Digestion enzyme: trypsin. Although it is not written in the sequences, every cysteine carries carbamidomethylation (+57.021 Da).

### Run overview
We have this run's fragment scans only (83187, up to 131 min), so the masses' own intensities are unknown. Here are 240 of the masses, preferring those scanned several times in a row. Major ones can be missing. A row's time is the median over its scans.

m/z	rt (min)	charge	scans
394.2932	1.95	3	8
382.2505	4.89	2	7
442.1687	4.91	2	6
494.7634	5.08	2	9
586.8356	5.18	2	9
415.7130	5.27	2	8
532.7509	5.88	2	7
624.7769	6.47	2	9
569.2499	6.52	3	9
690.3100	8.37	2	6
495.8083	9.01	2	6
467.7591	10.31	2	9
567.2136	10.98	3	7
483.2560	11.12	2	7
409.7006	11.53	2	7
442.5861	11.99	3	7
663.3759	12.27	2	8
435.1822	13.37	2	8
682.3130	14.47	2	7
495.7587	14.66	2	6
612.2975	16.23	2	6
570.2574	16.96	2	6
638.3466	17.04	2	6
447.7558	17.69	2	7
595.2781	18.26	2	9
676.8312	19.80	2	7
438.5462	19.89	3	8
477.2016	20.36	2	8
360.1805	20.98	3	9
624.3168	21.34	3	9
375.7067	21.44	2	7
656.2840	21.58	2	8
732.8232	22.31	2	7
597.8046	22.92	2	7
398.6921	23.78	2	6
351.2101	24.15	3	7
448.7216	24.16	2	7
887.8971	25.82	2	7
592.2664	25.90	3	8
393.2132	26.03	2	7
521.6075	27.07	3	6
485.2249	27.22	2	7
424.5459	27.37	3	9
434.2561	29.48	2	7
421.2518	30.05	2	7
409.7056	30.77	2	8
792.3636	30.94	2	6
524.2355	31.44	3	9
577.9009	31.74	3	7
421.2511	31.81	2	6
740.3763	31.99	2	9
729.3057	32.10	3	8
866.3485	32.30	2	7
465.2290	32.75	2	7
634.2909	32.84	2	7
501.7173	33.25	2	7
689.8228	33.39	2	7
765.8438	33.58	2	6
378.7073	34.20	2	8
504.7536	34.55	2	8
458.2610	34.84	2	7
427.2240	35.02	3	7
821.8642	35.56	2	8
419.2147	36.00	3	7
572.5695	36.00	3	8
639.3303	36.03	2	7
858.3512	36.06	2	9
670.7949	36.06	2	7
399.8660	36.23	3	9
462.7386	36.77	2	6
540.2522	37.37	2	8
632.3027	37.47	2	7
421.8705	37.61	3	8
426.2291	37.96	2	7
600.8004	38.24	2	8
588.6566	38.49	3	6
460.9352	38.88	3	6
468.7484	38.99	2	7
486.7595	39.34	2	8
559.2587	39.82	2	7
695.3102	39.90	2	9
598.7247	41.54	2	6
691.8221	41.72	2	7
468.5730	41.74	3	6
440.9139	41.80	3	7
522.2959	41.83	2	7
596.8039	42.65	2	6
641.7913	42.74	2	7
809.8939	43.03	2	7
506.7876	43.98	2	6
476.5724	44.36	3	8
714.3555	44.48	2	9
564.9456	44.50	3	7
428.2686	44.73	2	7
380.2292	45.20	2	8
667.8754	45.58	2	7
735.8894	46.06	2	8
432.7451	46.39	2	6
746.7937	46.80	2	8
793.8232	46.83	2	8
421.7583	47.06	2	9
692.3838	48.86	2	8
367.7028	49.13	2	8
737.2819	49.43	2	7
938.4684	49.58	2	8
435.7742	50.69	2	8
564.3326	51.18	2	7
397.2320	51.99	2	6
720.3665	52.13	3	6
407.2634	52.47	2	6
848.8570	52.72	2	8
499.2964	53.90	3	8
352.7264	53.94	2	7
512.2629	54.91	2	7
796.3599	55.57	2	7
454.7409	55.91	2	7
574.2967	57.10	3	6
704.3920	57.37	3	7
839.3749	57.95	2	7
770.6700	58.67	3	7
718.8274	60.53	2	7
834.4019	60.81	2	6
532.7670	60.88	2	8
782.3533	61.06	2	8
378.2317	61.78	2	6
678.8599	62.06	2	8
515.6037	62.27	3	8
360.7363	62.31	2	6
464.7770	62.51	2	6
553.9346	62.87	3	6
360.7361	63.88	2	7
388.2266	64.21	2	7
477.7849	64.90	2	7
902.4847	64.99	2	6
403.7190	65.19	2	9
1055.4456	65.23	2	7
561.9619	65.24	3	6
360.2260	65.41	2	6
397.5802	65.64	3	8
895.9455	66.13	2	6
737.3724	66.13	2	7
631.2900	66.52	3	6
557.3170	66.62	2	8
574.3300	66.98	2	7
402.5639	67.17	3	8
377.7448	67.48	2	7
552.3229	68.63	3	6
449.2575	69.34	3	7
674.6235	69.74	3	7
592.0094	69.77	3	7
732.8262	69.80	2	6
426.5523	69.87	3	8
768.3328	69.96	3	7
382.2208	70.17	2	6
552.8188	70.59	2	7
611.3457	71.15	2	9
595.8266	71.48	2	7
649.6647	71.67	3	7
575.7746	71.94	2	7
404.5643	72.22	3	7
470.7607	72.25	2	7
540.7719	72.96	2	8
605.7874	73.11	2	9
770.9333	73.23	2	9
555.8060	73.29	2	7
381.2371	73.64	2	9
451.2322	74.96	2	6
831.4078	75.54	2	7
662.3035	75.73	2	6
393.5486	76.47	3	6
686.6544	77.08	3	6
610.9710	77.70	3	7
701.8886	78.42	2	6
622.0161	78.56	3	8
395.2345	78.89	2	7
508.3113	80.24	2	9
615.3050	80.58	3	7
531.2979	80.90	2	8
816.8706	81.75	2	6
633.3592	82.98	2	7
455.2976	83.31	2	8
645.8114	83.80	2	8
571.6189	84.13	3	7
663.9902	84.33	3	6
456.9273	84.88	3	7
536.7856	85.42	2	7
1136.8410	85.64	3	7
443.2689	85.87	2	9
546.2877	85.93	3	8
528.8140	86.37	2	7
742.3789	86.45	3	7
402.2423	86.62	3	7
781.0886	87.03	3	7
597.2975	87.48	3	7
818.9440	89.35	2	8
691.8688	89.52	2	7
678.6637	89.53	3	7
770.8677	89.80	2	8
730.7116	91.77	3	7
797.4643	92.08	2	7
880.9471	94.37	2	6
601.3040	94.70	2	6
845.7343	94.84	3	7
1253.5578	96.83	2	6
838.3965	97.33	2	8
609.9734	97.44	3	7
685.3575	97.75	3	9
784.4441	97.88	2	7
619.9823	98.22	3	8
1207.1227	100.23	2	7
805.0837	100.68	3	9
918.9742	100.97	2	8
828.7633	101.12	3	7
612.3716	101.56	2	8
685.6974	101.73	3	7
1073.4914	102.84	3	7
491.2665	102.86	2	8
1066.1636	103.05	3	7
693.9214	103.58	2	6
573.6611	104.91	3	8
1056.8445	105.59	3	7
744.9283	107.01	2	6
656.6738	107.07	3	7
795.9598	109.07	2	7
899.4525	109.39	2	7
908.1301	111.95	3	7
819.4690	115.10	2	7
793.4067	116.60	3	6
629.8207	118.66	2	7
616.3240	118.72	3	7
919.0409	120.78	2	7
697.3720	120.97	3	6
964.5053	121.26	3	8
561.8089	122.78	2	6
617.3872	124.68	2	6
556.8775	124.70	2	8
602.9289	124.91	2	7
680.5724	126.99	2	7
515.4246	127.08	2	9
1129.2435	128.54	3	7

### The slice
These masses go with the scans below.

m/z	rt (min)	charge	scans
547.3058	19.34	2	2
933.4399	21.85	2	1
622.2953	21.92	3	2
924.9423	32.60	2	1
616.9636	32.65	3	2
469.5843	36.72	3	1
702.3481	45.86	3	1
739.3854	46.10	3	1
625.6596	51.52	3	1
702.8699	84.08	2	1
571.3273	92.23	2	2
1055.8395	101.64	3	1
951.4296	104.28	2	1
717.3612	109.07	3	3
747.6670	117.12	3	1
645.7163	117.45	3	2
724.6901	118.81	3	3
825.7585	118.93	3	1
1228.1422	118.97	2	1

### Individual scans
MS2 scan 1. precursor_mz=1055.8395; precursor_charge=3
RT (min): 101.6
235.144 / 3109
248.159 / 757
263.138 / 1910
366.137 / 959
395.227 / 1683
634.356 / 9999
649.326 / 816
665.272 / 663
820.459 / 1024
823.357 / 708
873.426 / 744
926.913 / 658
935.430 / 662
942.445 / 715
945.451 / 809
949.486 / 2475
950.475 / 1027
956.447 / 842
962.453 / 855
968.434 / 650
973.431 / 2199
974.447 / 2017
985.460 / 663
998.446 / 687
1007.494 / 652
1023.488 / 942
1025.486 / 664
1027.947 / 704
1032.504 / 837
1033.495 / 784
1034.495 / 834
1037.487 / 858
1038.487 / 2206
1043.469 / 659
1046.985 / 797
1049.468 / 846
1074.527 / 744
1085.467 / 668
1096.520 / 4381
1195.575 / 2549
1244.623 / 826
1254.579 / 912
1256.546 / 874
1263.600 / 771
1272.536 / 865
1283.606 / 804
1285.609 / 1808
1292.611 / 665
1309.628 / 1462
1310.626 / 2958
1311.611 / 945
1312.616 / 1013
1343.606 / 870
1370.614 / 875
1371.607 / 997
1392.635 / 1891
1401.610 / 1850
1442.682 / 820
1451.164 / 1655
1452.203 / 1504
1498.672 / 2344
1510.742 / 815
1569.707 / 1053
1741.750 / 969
Identified fragments:
mz,ion
248.16,y(2)
395.23,y(3)
634.36,y(6)
820.46,y(8)
949.49,y(9)
1096.52,y(10)
1195.58,y(11)
1310.63,y(12)
1285.61,y(24)^2+
1451.16,y(27)^2+
263.14,b(2)
823.36,b(8)
1370.61,b(12)
1498.67,b(13)
1569.71,b(14)
1034.50,b(19)^2+
1292.61,y(12)-18
945.45,y(18)-17^2+
1442.68,y(27)-17^2+
1025.49,b(19)-18^2+
1256.55,b(23)-18^2+
235.14,a(2)
1049.47,prec-17^3+
1371.61,b(12) M+1
Best candidate: VYTDDSAAYRDIQAGNLDVM[Oxidation]ESVPAAFTK as its M+2 isotope - highly likely

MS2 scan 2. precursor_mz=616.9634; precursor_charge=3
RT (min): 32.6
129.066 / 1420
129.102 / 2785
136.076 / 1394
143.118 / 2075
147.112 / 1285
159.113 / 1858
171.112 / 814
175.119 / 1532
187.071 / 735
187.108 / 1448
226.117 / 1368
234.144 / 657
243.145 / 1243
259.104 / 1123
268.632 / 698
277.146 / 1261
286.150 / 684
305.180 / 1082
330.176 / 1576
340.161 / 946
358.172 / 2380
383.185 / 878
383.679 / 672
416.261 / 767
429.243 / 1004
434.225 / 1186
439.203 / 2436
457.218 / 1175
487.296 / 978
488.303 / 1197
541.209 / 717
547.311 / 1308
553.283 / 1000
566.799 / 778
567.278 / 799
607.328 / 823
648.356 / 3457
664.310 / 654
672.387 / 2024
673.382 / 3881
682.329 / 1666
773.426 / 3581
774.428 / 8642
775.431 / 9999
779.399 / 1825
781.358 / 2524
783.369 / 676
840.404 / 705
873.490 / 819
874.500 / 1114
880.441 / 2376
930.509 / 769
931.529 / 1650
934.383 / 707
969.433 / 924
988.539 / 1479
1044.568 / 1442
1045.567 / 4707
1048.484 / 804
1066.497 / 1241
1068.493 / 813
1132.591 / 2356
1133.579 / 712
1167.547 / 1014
Identified fragments:
mz,ion
147.11,y(1)
234.14,y(2)
305.18,y(3)
434.23,y(4)
547.31,y(5)
648.36,y(6)
779.40,y(7)
880.44,y(8)
1066.50,y(10)
1167.55,y(11)
187.07,b(2)
457.22,b(4)
682.33,b(6)
783.37,b(7)
840.40,b(8)
969.43,b(9)
129.10,y(1)-18
1048.48,y(10)-18
439.20,b(4)-18
268.63,b(5)-18^2+
664.31,b(6)-18
383.19,b(7)-18^2+
383.68,b(7)-17^2+
340.16,NPQ internal
Best candidate: EGRNPQTGETMTIEASK - almost certain

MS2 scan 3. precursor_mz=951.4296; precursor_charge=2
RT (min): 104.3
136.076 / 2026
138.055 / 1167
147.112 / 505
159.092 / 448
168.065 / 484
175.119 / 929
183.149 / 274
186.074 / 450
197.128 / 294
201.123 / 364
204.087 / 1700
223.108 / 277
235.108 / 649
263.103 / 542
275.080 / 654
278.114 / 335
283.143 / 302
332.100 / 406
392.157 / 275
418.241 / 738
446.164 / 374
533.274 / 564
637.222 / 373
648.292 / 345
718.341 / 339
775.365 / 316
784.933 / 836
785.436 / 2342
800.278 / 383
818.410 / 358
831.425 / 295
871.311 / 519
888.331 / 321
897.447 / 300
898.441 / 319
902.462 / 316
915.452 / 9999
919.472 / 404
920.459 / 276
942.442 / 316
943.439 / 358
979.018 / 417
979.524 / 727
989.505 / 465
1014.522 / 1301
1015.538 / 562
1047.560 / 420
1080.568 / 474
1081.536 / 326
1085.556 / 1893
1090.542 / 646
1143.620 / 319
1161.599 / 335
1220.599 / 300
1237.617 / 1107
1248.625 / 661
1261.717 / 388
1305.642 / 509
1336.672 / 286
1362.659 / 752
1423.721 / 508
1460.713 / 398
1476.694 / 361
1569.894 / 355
Identified fragments:
mz,ion
175.12,y(1)
418.24,y(4)
533.27,y(5)
648.29,y(6)
818.41,y(8)
915.45,y(9)
1014.52,y(10)
1085.56,y(11)
1248.63,y(12)
1305.64,y(13)
1362.66,y(14)
1476.69,y(15)
263.10,b(2)
897.45,y(9)-18
637.22,b(6)-17
800.28,b(7)-17
235.11,a(2)
942.44,prec-18^2+
197.13,VP internal
278.11,YN internal
392.16,YNGG internal
136.08,immonium Y
Best candidate: DFYNGGYAVPGLDDTAAR - highly likely

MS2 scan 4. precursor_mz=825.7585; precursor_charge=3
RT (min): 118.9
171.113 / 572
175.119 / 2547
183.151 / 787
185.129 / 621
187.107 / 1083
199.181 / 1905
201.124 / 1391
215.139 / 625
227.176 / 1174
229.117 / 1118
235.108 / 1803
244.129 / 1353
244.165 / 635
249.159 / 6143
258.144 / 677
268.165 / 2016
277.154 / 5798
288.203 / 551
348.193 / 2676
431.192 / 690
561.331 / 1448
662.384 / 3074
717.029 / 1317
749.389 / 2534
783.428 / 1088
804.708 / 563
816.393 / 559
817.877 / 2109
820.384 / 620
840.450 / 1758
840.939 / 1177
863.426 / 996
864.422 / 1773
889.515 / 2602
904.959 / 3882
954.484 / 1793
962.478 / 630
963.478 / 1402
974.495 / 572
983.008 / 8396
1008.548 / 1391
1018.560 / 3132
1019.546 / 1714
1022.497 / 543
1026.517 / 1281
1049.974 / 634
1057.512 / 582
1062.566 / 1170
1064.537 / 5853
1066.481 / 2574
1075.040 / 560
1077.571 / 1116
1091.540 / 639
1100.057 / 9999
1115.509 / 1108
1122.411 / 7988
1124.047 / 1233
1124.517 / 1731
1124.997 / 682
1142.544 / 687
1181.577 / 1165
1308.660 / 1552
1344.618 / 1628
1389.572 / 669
Identified fragments: no ion series assigned
Best candidate: no confident match

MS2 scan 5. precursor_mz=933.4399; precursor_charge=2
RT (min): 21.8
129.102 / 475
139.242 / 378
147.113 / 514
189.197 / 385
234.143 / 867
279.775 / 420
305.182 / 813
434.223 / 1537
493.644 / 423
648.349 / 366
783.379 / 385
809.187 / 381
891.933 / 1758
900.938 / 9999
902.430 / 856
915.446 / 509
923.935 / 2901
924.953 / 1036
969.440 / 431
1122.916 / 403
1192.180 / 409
Identified fragments:
mz,ion
147.11,y(1)
234.14,y(2)
305.18,y(3)
434.22,y(4)
648.35,y(6)
783.38,b(7)
969.44,b(9)
129.10,y(1)-18
900.94,prec-64^2+
923.94,prec-18^2+
Best candidate: EGRNPQTGETM[Oxidation]TIEASK as its M+1 isotope - highly likely

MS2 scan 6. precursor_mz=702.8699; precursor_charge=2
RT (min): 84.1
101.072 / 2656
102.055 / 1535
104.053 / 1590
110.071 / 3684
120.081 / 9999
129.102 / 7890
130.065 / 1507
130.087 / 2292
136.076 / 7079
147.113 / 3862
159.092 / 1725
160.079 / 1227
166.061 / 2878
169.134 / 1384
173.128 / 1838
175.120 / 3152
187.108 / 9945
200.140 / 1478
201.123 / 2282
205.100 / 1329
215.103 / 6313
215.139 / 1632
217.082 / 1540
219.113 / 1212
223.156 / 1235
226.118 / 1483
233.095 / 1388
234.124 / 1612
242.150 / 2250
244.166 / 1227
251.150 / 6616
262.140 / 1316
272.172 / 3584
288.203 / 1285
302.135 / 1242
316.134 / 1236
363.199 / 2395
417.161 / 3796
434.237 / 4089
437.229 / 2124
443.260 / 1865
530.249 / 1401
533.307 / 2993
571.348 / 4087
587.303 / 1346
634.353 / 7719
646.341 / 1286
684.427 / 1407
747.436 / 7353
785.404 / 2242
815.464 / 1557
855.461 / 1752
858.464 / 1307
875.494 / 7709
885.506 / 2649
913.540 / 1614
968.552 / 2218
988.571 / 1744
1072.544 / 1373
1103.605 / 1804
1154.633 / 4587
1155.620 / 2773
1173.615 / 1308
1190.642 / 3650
Identified fragments:
mz,ion
175.12,y(1)
363.20,y(3)
434.24,y(4)
533.31,y(5)
634.35,y(6)
747.44,y(7)
875.49,y(8)
988.57,y(9)
1103.61,y(10)
1190.64,y(11)
215.10,b(2)
302.14,b(3)
417.16,b(4)
530.25,b(5)
858.46,y(8)-17
1173.62,y(11)-17
587.30,y(11)-17^2+
187.11,a(2)
101.07,immonium Q
Best candidate: DVSDLQLTVASTR - almost certain

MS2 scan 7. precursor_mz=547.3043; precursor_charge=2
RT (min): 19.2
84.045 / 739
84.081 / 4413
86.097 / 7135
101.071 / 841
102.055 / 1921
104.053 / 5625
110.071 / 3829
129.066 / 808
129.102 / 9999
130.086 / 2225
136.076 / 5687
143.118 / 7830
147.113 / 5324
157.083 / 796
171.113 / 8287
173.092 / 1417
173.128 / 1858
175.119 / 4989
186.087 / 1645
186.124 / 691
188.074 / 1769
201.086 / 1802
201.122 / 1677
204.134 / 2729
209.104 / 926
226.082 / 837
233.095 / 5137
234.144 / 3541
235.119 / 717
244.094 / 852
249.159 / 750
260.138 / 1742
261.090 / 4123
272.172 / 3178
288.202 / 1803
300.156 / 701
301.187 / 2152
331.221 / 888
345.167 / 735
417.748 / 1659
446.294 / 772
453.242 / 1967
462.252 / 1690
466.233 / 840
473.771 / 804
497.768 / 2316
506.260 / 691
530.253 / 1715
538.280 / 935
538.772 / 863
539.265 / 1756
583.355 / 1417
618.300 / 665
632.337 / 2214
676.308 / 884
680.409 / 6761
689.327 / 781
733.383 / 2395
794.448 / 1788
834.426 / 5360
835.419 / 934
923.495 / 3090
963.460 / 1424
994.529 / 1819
Identified fragments:
mz,ion
147.11,y(1)
234.14,y(2)
446.29,y(4)
583.36,y(5)
680.41,y(6)
794.45,y(7)
923.50,y(8)
462.25,y(8)^2+
994.53,y(9)
497.77,y(9)^2+
171.11,b(2)
300.16,b(3)
129.10,y(1)-18
130.09,y(1)-17
453.24,y(8)-18^2+
143.12,a(2)
84.05,immonium E-18
84.08,immonium K-17
86.10,immonium L/I
102.06,immonium E
110.07,immonium H
Best candidate: VAENPHLVSK - almost certain

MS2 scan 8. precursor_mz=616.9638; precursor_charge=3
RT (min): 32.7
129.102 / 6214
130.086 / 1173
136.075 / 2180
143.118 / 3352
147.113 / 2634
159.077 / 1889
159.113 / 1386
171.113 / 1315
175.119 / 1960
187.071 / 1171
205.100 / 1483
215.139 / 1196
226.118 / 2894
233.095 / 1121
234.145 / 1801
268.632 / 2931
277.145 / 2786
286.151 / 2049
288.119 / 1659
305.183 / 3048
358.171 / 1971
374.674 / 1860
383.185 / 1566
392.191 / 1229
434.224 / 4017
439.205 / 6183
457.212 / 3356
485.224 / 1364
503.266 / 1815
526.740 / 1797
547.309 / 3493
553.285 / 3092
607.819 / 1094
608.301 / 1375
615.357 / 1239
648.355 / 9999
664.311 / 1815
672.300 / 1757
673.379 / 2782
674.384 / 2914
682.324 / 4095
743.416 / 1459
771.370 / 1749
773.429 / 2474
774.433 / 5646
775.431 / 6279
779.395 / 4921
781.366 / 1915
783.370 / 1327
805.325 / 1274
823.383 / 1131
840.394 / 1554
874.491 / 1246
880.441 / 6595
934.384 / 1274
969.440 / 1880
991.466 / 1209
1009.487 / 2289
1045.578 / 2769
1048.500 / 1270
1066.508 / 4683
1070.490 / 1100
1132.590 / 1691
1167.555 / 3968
Same precursor as scan 2 and at about the same time. Shared peaks include that scan's y(3), y(4), y(5), y(6), y(7), y(8), y(10) and y(11).
Identified fragments:
mz,ion
147.11,y(1)
234.15,y(2)
305.18,y(3)
434.22,y(4)
547.31,y(5)
648.36,y(6)
779.40,y(7)
880.44,y(8)
1009.49,y(9)
1066.51,y(10)
1167.56,y(11)
187.07,b(2)
457.21,b(4)
682.32,b(6)
783.37,b(7)
392.19,b(7)^2+
840.39,b(8)
969.44,b(9)
485.22,b(9)^2+
1070.49,b(10)
129.10,y(1)-18
130.09,y(1)-17
991.47,y(9)-18
1048.50,y(10)-18
439.21,b(4)-18
268.63,b(5)-18^2+
664.31,b(6)-18
383.19,b(7)-18^2+
526.74,b(10)-18^2+
159.08,a(2)
205.10,TM-28 internal
215.14,TI internal
226.12,PQ internal
233.10,TM internal
288.12,TGE internal
Best candidate: EGRNPQTGETMTIEASK - almost certain

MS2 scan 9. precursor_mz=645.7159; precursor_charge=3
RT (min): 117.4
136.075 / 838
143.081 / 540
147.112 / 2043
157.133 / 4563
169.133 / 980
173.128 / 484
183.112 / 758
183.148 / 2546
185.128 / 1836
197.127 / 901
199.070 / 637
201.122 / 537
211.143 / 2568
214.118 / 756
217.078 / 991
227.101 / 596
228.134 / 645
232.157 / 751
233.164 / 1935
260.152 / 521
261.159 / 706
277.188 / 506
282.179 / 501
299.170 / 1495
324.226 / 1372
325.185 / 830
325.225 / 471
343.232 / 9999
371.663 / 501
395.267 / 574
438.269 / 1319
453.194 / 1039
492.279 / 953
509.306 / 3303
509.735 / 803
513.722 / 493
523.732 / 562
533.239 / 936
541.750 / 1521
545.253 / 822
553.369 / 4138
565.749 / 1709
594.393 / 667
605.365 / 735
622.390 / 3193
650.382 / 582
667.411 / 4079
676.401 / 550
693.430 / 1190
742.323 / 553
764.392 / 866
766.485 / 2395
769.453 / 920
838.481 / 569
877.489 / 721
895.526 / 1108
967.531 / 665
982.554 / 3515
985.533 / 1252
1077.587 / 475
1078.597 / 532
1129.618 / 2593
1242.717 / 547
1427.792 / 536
Identified fragments:
mz,ion
147.11,y(1)
343.23,y(3)
553.37,y(5)
277.19,y(5)^2+
667.41,y(6)
766.49,y(7)
895.53,y(8)
982.55,y(9)
1129.62,y(10)
1242.72,y(11)
1427.79,y(13)
185.13,b(2)
282.18,b(3)
395.27,b(4)
622.39,b(6)
693.43,b(7)
325.23,y(3)-18
650.38,y(6)-17
605.37,b(6)-17
676.40,b(7)-17
157.13,a(2)
594.39,a(6)
169.13,PV-28 internal
183.15,LP-28 internal
197.13,PV internal
211.14,LP internal
214.12,VN internal
228.13,IN internal
233.16,LF-28 internal
261.16,LF internal
299.17,INA internal
324.23,LPL internal
325.19,NPI internal
438.27,PLIN internal
509.31,PLINA internal
Best candidate: ALPLINALFSEVNPIPVK - almost certain

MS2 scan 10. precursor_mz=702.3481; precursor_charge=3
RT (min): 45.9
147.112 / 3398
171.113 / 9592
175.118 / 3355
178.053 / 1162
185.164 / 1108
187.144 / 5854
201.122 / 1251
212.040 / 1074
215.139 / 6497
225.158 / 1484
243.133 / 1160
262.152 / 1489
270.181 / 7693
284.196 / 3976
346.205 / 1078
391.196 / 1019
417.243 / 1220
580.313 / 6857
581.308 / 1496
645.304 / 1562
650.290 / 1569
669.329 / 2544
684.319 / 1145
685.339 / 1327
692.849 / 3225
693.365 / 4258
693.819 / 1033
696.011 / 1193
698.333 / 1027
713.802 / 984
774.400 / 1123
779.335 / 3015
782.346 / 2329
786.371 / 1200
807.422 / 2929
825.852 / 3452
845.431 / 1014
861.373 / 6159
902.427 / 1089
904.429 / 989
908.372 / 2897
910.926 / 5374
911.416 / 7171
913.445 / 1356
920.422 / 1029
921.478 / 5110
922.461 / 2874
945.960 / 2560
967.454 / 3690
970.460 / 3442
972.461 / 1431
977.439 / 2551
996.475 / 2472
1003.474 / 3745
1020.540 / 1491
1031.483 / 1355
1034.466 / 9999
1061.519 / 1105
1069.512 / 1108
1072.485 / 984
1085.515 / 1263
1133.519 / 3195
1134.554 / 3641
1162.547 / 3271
Identified fragments: no ion series assigned
Best candidate: no confident match

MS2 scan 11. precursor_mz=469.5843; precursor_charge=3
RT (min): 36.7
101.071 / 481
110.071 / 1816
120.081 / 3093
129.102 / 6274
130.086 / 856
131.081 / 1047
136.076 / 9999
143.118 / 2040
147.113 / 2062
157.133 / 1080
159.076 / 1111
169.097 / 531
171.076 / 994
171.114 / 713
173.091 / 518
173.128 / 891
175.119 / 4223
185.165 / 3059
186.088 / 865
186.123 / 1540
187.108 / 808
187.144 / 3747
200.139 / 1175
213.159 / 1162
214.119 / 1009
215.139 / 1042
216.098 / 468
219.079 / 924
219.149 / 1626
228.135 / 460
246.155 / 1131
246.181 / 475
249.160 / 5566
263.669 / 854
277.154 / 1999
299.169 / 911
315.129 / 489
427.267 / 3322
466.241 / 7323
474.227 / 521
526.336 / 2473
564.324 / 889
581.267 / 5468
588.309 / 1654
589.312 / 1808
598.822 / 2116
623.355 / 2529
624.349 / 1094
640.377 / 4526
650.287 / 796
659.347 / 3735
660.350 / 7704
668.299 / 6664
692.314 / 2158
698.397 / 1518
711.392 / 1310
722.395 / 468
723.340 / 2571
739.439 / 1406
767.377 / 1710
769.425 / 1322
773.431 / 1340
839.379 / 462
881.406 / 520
Identified fragments:
mz,ion
175.12,y(1)
246.16,y(2)
466.24,y(4)
581.27,y(5)
668.30,y(6)
767.38,y(7)
881.41,y(8)
186.12,b(2)
427.27,b(4)
526.34,b(5)
263.67,b(5)^2+
640.38,b(6)
739.44,b(7)
650.29,y(6)-18
169.10,b(2)-17
623.36,b(6)-17
185.17,IV-28 internal
186.09,GQ internal
187.11,VS internal
213.16,IV internal
214.12,VN internal
299.17,GQI internal
101.07,immonium Q
136.08,immonium Y
Best candidate: KGQIVNVSDGYAR - almost certain

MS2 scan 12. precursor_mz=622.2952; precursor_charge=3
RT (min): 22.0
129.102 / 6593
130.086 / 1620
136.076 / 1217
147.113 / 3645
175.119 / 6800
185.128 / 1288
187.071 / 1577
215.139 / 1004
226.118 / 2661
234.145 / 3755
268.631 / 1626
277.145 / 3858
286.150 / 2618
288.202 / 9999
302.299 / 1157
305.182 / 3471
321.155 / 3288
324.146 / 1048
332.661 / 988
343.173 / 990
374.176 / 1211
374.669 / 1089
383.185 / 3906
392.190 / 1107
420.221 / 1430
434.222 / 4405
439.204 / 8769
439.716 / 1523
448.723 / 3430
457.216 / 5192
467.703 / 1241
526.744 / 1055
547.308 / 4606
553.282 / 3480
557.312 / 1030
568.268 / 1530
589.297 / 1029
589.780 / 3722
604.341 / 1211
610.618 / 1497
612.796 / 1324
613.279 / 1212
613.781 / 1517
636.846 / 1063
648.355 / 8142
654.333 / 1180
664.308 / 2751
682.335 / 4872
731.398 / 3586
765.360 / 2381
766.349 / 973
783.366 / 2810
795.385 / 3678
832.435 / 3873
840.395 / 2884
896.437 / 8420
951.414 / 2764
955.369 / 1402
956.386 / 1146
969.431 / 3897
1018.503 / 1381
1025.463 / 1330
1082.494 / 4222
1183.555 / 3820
Relative to scan 8, this peptide measures about 15.99 Da heavier. Recurring here: that scan's b(8), b(9), y(1), y(2), y(3), y(4), y(5) and y(6). Moved by the same mass: that scan's y(7) to 795.39, y(8) to 896.44, y(10) to 1082.49, y(11) to 1183.56.
Identified fragments:
mz,ion
147.11,y(1)
234.15,y(2)
305.18,y(3)
434.22,y(4)
547.31,y(5)
648.36,y(6)
795.39,y(7)
896.44,y(8)
448.72,y(8)^2+
1082.49,y(10)
1183.56,y(11)
187.07,b(2)
343.17,b(3)
457.22,b(4)
783.37,b(7)
392.19,b(7)^2+
840.40,b(8)
969.43,b(9)
129.10,y(1)-18
130.09,y(1)-17
731.40,y(7)-64
832.44,y(8)-64
439.72,y(8)-18^2+
1018.50,y(10)-64
439.20,b(4)-18
268.63,b(5)-18^2+
332.66,b(6)-18^2+
765.36,b(7)-18
766.35,b(7)-17
383.19,b(7)-18^2+
526.74,b(10)-18^2+
215.14,TI internal
226.12,PQ internal
Best candidate: EGRNPQTGETM[Oxidation]TIEASK - almost certain

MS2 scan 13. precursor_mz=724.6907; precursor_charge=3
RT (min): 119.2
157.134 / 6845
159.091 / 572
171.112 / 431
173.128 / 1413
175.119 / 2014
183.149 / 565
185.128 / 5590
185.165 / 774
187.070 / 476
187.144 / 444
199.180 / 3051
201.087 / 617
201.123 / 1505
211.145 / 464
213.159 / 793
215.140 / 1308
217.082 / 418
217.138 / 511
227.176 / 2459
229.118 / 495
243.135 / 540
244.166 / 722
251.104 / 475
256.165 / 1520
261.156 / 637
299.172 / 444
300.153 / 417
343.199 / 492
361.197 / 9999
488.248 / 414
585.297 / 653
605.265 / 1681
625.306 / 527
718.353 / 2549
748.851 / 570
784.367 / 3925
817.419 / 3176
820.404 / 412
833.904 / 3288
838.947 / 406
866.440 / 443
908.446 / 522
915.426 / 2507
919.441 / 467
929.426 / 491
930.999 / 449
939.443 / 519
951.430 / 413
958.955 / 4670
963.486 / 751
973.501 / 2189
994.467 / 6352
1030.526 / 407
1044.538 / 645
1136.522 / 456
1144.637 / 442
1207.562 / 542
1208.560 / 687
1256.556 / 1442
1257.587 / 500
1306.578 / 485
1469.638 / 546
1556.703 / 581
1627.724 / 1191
Identified fragments: no ion series assigned
Best candidate: no confident match

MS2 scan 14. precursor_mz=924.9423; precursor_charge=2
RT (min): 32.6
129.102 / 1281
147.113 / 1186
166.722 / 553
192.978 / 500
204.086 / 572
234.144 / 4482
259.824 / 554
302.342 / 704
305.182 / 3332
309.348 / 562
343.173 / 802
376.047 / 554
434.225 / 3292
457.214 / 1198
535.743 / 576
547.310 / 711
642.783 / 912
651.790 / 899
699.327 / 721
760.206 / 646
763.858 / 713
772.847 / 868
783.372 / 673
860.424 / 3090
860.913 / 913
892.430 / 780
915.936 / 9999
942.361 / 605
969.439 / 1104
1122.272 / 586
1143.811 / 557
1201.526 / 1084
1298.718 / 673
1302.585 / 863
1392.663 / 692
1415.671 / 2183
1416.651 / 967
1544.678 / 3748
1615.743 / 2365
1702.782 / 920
Same neutral mass as scan 8, at another charge and at about the same time. The peaks in common include scan 8's b(4), b(7), b(9), y(1), y(2), y(3), y(4) and y(5).
Identified fragments:
mz,ion
147.11,y(1)
234.14,y(2)
305.18,y(3)
434.23,y(4)
547.31,y(5)
1392.66,y(13)
860.42,y(16)^2+
343.17,b(3)
457.21,b(4)
783.37,b(7)
969.44,b(9)
535.74,b(10)^2+
1201.53,b(11)
1302.59,b(12)
651.79,b(12)^2+
1415.67,b(13)
1544.68,b(14)
772.85,b(14)^2+
1615.74,b(15)
1702.78,b(16)
129.10,y(1)-18
642.78,b(12)-18^2+
699.33,b(13)-18^2+
763.86,b(14)-18^2+
915.94,prec-18^2+
Best candidate: EGRNPQTGETMTIEASK - almost certain

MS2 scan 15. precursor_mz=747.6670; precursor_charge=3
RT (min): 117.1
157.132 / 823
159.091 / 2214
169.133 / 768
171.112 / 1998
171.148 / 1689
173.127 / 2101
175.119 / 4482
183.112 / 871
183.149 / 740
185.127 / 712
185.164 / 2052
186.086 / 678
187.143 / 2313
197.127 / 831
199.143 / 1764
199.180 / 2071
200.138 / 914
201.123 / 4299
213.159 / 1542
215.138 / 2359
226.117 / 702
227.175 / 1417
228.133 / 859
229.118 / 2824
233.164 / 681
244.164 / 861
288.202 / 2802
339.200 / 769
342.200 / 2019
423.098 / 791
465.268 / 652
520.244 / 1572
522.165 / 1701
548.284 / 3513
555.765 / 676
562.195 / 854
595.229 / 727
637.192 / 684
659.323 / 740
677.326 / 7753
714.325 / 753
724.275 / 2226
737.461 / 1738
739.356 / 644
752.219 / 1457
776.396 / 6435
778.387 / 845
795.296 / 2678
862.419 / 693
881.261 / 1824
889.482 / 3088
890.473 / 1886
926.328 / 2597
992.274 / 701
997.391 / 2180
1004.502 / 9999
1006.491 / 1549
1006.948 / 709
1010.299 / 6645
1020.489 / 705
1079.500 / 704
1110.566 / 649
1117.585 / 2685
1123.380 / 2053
Identified fragments:
mz,ion
175.12,y(1)
288.20,y(2)
548.28,y(4)
677.33,y(5)
776.40,y(6)
889.48,y(7)
423.10,b(3)
522.17,b(4)
637.19,b(5)
752.22,b(6)
342.20,ELV internal
Best candidate: CDM[Oxidation]VDDDELLELVEMEIR as its M+1 isotope - highly likely

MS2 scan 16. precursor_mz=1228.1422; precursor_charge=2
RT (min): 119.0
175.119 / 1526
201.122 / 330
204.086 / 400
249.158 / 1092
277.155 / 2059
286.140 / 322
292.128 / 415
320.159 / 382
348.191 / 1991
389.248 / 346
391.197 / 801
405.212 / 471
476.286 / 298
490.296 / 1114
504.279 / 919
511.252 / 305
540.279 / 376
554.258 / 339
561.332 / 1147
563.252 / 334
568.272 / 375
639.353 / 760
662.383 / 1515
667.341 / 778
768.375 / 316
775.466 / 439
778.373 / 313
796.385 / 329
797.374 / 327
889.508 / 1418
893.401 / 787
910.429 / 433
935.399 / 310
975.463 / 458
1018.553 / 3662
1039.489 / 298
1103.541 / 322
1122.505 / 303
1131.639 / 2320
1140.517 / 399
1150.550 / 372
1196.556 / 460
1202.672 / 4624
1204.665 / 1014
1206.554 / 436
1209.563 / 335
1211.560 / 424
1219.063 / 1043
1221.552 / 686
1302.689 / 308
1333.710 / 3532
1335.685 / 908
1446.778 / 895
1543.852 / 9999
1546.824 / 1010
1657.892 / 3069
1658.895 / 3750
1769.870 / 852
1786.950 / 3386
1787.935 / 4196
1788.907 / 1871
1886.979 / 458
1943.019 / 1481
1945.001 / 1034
Identified fragments:
mz,ion
175.12,y(1)
389.25,y(3)
490.30,y(4)
561.33,y(5)
662.38,y(6)
775.47,y(7)
889.51,y(8)
1018.55,y(9)
1131.64,y(10)
1202.67,y(11)
1333.71,y(12)
1446.78,y(13)
1543.85,y(14)
1657.89,y(15)
1786.95,y(16)
1943.02,y(18)
277.16,b(2)
348.19,b(3)
511.25,b(4)
568.27,b(5)
667.34,b(6)
796.39,b(7)
910.43,b(8)
778.37,b(7)-18
893.40,b(8)-17
1103.54,b(10)-17
249.16,a(2)
540.28,a(5)
639.35,a(6)
286.14,GVE internal
292.13,AYG internal
320.16,YGV internal
391.20,AYGV internal
1658.90,y(15) M+1
Best candidate: LYAYGVENPIMAIENLTATTLR as its M+2 isotope - almost certain

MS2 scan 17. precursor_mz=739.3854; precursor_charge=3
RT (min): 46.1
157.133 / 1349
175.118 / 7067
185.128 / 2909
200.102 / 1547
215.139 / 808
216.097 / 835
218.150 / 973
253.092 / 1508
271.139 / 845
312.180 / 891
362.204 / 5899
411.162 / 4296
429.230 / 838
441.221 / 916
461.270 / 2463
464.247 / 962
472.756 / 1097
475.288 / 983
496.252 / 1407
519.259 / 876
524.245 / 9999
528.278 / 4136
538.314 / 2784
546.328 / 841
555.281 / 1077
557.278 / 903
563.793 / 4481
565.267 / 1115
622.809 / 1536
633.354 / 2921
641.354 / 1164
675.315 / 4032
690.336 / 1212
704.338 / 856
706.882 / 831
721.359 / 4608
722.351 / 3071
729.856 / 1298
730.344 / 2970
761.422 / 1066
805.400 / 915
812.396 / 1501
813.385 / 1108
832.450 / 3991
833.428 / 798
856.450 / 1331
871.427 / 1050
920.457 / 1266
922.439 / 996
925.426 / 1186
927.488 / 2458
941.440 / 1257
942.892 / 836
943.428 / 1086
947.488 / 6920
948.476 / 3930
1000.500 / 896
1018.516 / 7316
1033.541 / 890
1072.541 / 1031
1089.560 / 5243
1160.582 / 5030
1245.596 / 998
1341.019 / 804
Identified fragments:
mz,ion
362.20,y(3)
475.29,y(4)
546.33,y(5)
633.35,y(6)
761.42,y(7)
832.45,y(8)
947.49,y(9)
1018.52,y(10)
1089.56,y(11)
1160.58,y(12)
185.13,b(2)
641.35,b(6)
856.45,b(8)
927.49,b(9)
464.25,b(9)^2+
528.28,b(10)^2+
563.79,b(11)^2+
1000.50,y(10)-18
1072.54,y(11)-17
312.18,b(6)-18^2+
555.28,b(11)-17^2+
157.13,a(2)
200.10,QA internal
216.10,SQ internal
271.14,AQA internal
Best candidate: LAAKQESQAQAAADAQSAISQK as its M+1 isotope - almost certain

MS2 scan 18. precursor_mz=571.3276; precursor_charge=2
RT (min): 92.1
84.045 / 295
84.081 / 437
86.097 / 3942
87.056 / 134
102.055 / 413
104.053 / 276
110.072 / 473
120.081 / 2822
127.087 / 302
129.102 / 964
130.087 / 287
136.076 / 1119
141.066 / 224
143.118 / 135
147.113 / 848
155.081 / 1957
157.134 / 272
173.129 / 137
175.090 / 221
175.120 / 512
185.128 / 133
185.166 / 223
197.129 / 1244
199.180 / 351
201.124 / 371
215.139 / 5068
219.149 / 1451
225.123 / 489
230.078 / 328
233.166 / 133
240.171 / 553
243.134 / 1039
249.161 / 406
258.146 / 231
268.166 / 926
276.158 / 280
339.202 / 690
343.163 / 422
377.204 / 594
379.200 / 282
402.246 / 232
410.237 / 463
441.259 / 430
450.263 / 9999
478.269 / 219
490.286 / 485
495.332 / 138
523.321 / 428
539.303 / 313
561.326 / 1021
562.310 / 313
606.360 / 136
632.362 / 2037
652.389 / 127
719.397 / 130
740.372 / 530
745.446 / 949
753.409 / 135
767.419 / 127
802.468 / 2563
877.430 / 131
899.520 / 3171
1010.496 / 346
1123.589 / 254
Identified fragments:
mz,ion
147.11,y(1)
276.16,y(2)
377.20,y(3)
490.29,y(4)
561.33,y(5)
632.36,y(6)
745.45,y(7)
802.47,y(8)
899.52,y(9)
450.26,y(9)^2+
243.13,b(2)
129.10,y(1)-18
130.09,y(1)-17
258.15,y(2)-18
441.26,y(9)-18^2+
225.12,b(2)-18
379.20,b(4)-18
102.06,a(1)
215.14,a(2)
127.09,PG-28 internal
155.08,PG internal
157.13,LA-28 internal
185.13,LA internal
268.17,LPG internal
339.20,PGLA internal
410.24,PGLAA internal
523.32,PGLAAL internal
84.05,immonium E-18
84.08,immonium K-17
86.10,immonium L/I
Best candidate: ELPGLAALTEK - about even; ELPGIAALTEK - about even
Likely interfering peptide: FVNDLLDQDIHNLR, charge 3, m/z 571.30; its peaks: y(1) 175.12, y(3) 402.25, y(4) 539.30, y(5) 652.39, y(6) 767.42, y(8) 1010.50, y(9) 1123.59

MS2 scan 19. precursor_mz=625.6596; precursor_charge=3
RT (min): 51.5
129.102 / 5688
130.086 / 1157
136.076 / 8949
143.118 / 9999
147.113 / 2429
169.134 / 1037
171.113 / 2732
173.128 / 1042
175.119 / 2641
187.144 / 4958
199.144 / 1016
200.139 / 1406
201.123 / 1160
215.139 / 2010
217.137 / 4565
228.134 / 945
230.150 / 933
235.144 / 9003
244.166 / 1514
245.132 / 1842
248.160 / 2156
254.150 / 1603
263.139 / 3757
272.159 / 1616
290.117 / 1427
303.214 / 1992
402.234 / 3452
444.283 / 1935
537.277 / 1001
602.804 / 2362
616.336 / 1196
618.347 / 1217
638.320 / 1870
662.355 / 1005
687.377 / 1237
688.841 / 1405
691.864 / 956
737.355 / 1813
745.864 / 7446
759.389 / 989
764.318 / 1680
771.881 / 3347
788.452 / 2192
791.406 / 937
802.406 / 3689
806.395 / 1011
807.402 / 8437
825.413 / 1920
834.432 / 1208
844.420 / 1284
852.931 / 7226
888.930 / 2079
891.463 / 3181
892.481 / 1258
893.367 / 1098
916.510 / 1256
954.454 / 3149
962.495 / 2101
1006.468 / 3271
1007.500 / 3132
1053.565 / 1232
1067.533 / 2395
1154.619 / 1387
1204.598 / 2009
Identified fragments:
mz,ion
175.12,y(1)
303.21,y(2)
662.36,y(5)
825.41,y(6)
1067.53,y(8)
1204.60,y(9)
602.80,y(9)^2+
638.32,y(10)^2+
688.84,y(11)^2+
745.86,y(12)^2+
802.41,y(13)^2+
852.93,y(14)^2+
171.11,b(2)
272.16,b(3)
807.40,y(6)-18
737.36,y(12)-17^2+
844.42,y(14)-17^2+
254.15,b(3)-18
791.41,b(8)-17
143.12,a(2)
244.17,a(3)
187.14,IT-28 internal
200.14,IN-28 internal
215.14,IT internal
228.13,IN internal
136.08,immonium Y
Best candidate: GITINTAHVE[Methyl]YETEKR - about even

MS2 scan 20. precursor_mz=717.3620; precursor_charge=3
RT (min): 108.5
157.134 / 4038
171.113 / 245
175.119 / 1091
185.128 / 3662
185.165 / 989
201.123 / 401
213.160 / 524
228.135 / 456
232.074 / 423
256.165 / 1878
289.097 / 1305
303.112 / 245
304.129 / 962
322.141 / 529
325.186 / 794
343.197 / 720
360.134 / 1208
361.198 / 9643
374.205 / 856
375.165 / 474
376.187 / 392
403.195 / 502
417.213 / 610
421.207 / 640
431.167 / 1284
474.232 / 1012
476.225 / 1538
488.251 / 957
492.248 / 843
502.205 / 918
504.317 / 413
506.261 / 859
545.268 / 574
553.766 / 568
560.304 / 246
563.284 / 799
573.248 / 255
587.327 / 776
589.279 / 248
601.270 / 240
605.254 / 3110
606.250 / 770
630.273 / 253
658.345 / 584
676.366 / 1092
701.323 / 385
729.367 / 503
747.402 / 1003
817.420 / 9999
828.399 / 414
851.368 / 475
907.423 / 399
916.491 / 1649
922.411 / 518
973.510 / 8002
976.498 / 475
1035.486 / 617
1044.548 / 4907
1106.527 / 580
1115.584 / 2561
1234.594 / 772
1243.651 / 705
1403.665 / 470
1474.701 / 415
Identified fragments:
mz,ion
175.12,y(1)
361.20,y(2)
476.23,y(3)
817.42,y(6)
916.49,y(7)
973.51,y(8)
1044.55,y(9)
1115.58,y(10)
1243.65,y(11)
1403.67,y(12)
1474.70,y(13)
185.13,b(2)
256.17,b(3)
343.20,b(4)
506.26,b(5)
676.37,b(7)
747.40,b(8)
1035.49,b(10)
1106.53,b(11)
1234.59,b(13)
701.32,y(5)-17
325.19,b(4)-18
488.25,b(5)-18
157.13,a(2)
171.11,VA internal
185.17,VI-28 internal
213.16,VI internal
228.14,AGV internal
232.07,AC internal
289.10,CQ internal
303.11,AAC internal
304.13,ASY-18 internal
322.14,ASY internal
360.13,ACQ internal
421.21,ASYV internal
431.17,AACQ internal
Best candidate: ALASYVAACQAAGVVIEDWR - almost certain

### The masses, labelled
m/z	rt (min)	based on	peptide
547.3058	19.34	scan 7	VAENPHLVSK
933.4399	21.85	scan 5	EGRNPQTGETM[Oxidation]TIEASK as its M+1 isotope
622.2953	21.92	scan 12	EGRNPQTGETM[Oxidation]TIEASK
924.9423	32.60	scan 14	EGRNPQTGETMTIEASK
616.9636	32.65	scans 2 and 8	EGRNPQTGETMTIEASK
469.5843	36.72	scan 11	KGQIVNVSDGYAR
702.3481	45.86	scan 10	unknown
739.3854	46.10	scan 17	LAAKQESQAQAAADAQSAISQK as its M+1 isotope
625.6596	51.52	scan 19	GITINTAHVE[Methyl]YETEKR (only a guess)
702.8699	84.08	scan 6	DVSDLQLTVASTR
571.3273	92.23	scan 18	ELPGLAALTEK (I or L uncertain)
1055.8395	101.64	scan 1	VYTDDSAAYRDIQAGNLDVM[Oxidation]ESVPAAFTK as its M+2 isotope
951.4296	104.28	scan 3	DFYNGGYAVPGLDDTAAR
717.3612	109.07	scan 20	ALASYVAACQAAGVVIEDWR
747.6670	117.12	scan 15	CDM[Oxidation]VDDDELLELVEMEIR as its M+1 isotope
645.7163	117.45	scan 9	ALPLINALFSEVNPIPVK
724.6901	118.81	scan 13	unknown
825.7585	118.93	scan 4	unknown
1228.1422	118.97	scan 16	LYAYGVENPIMAIENLTATTLR as its M+2 isotope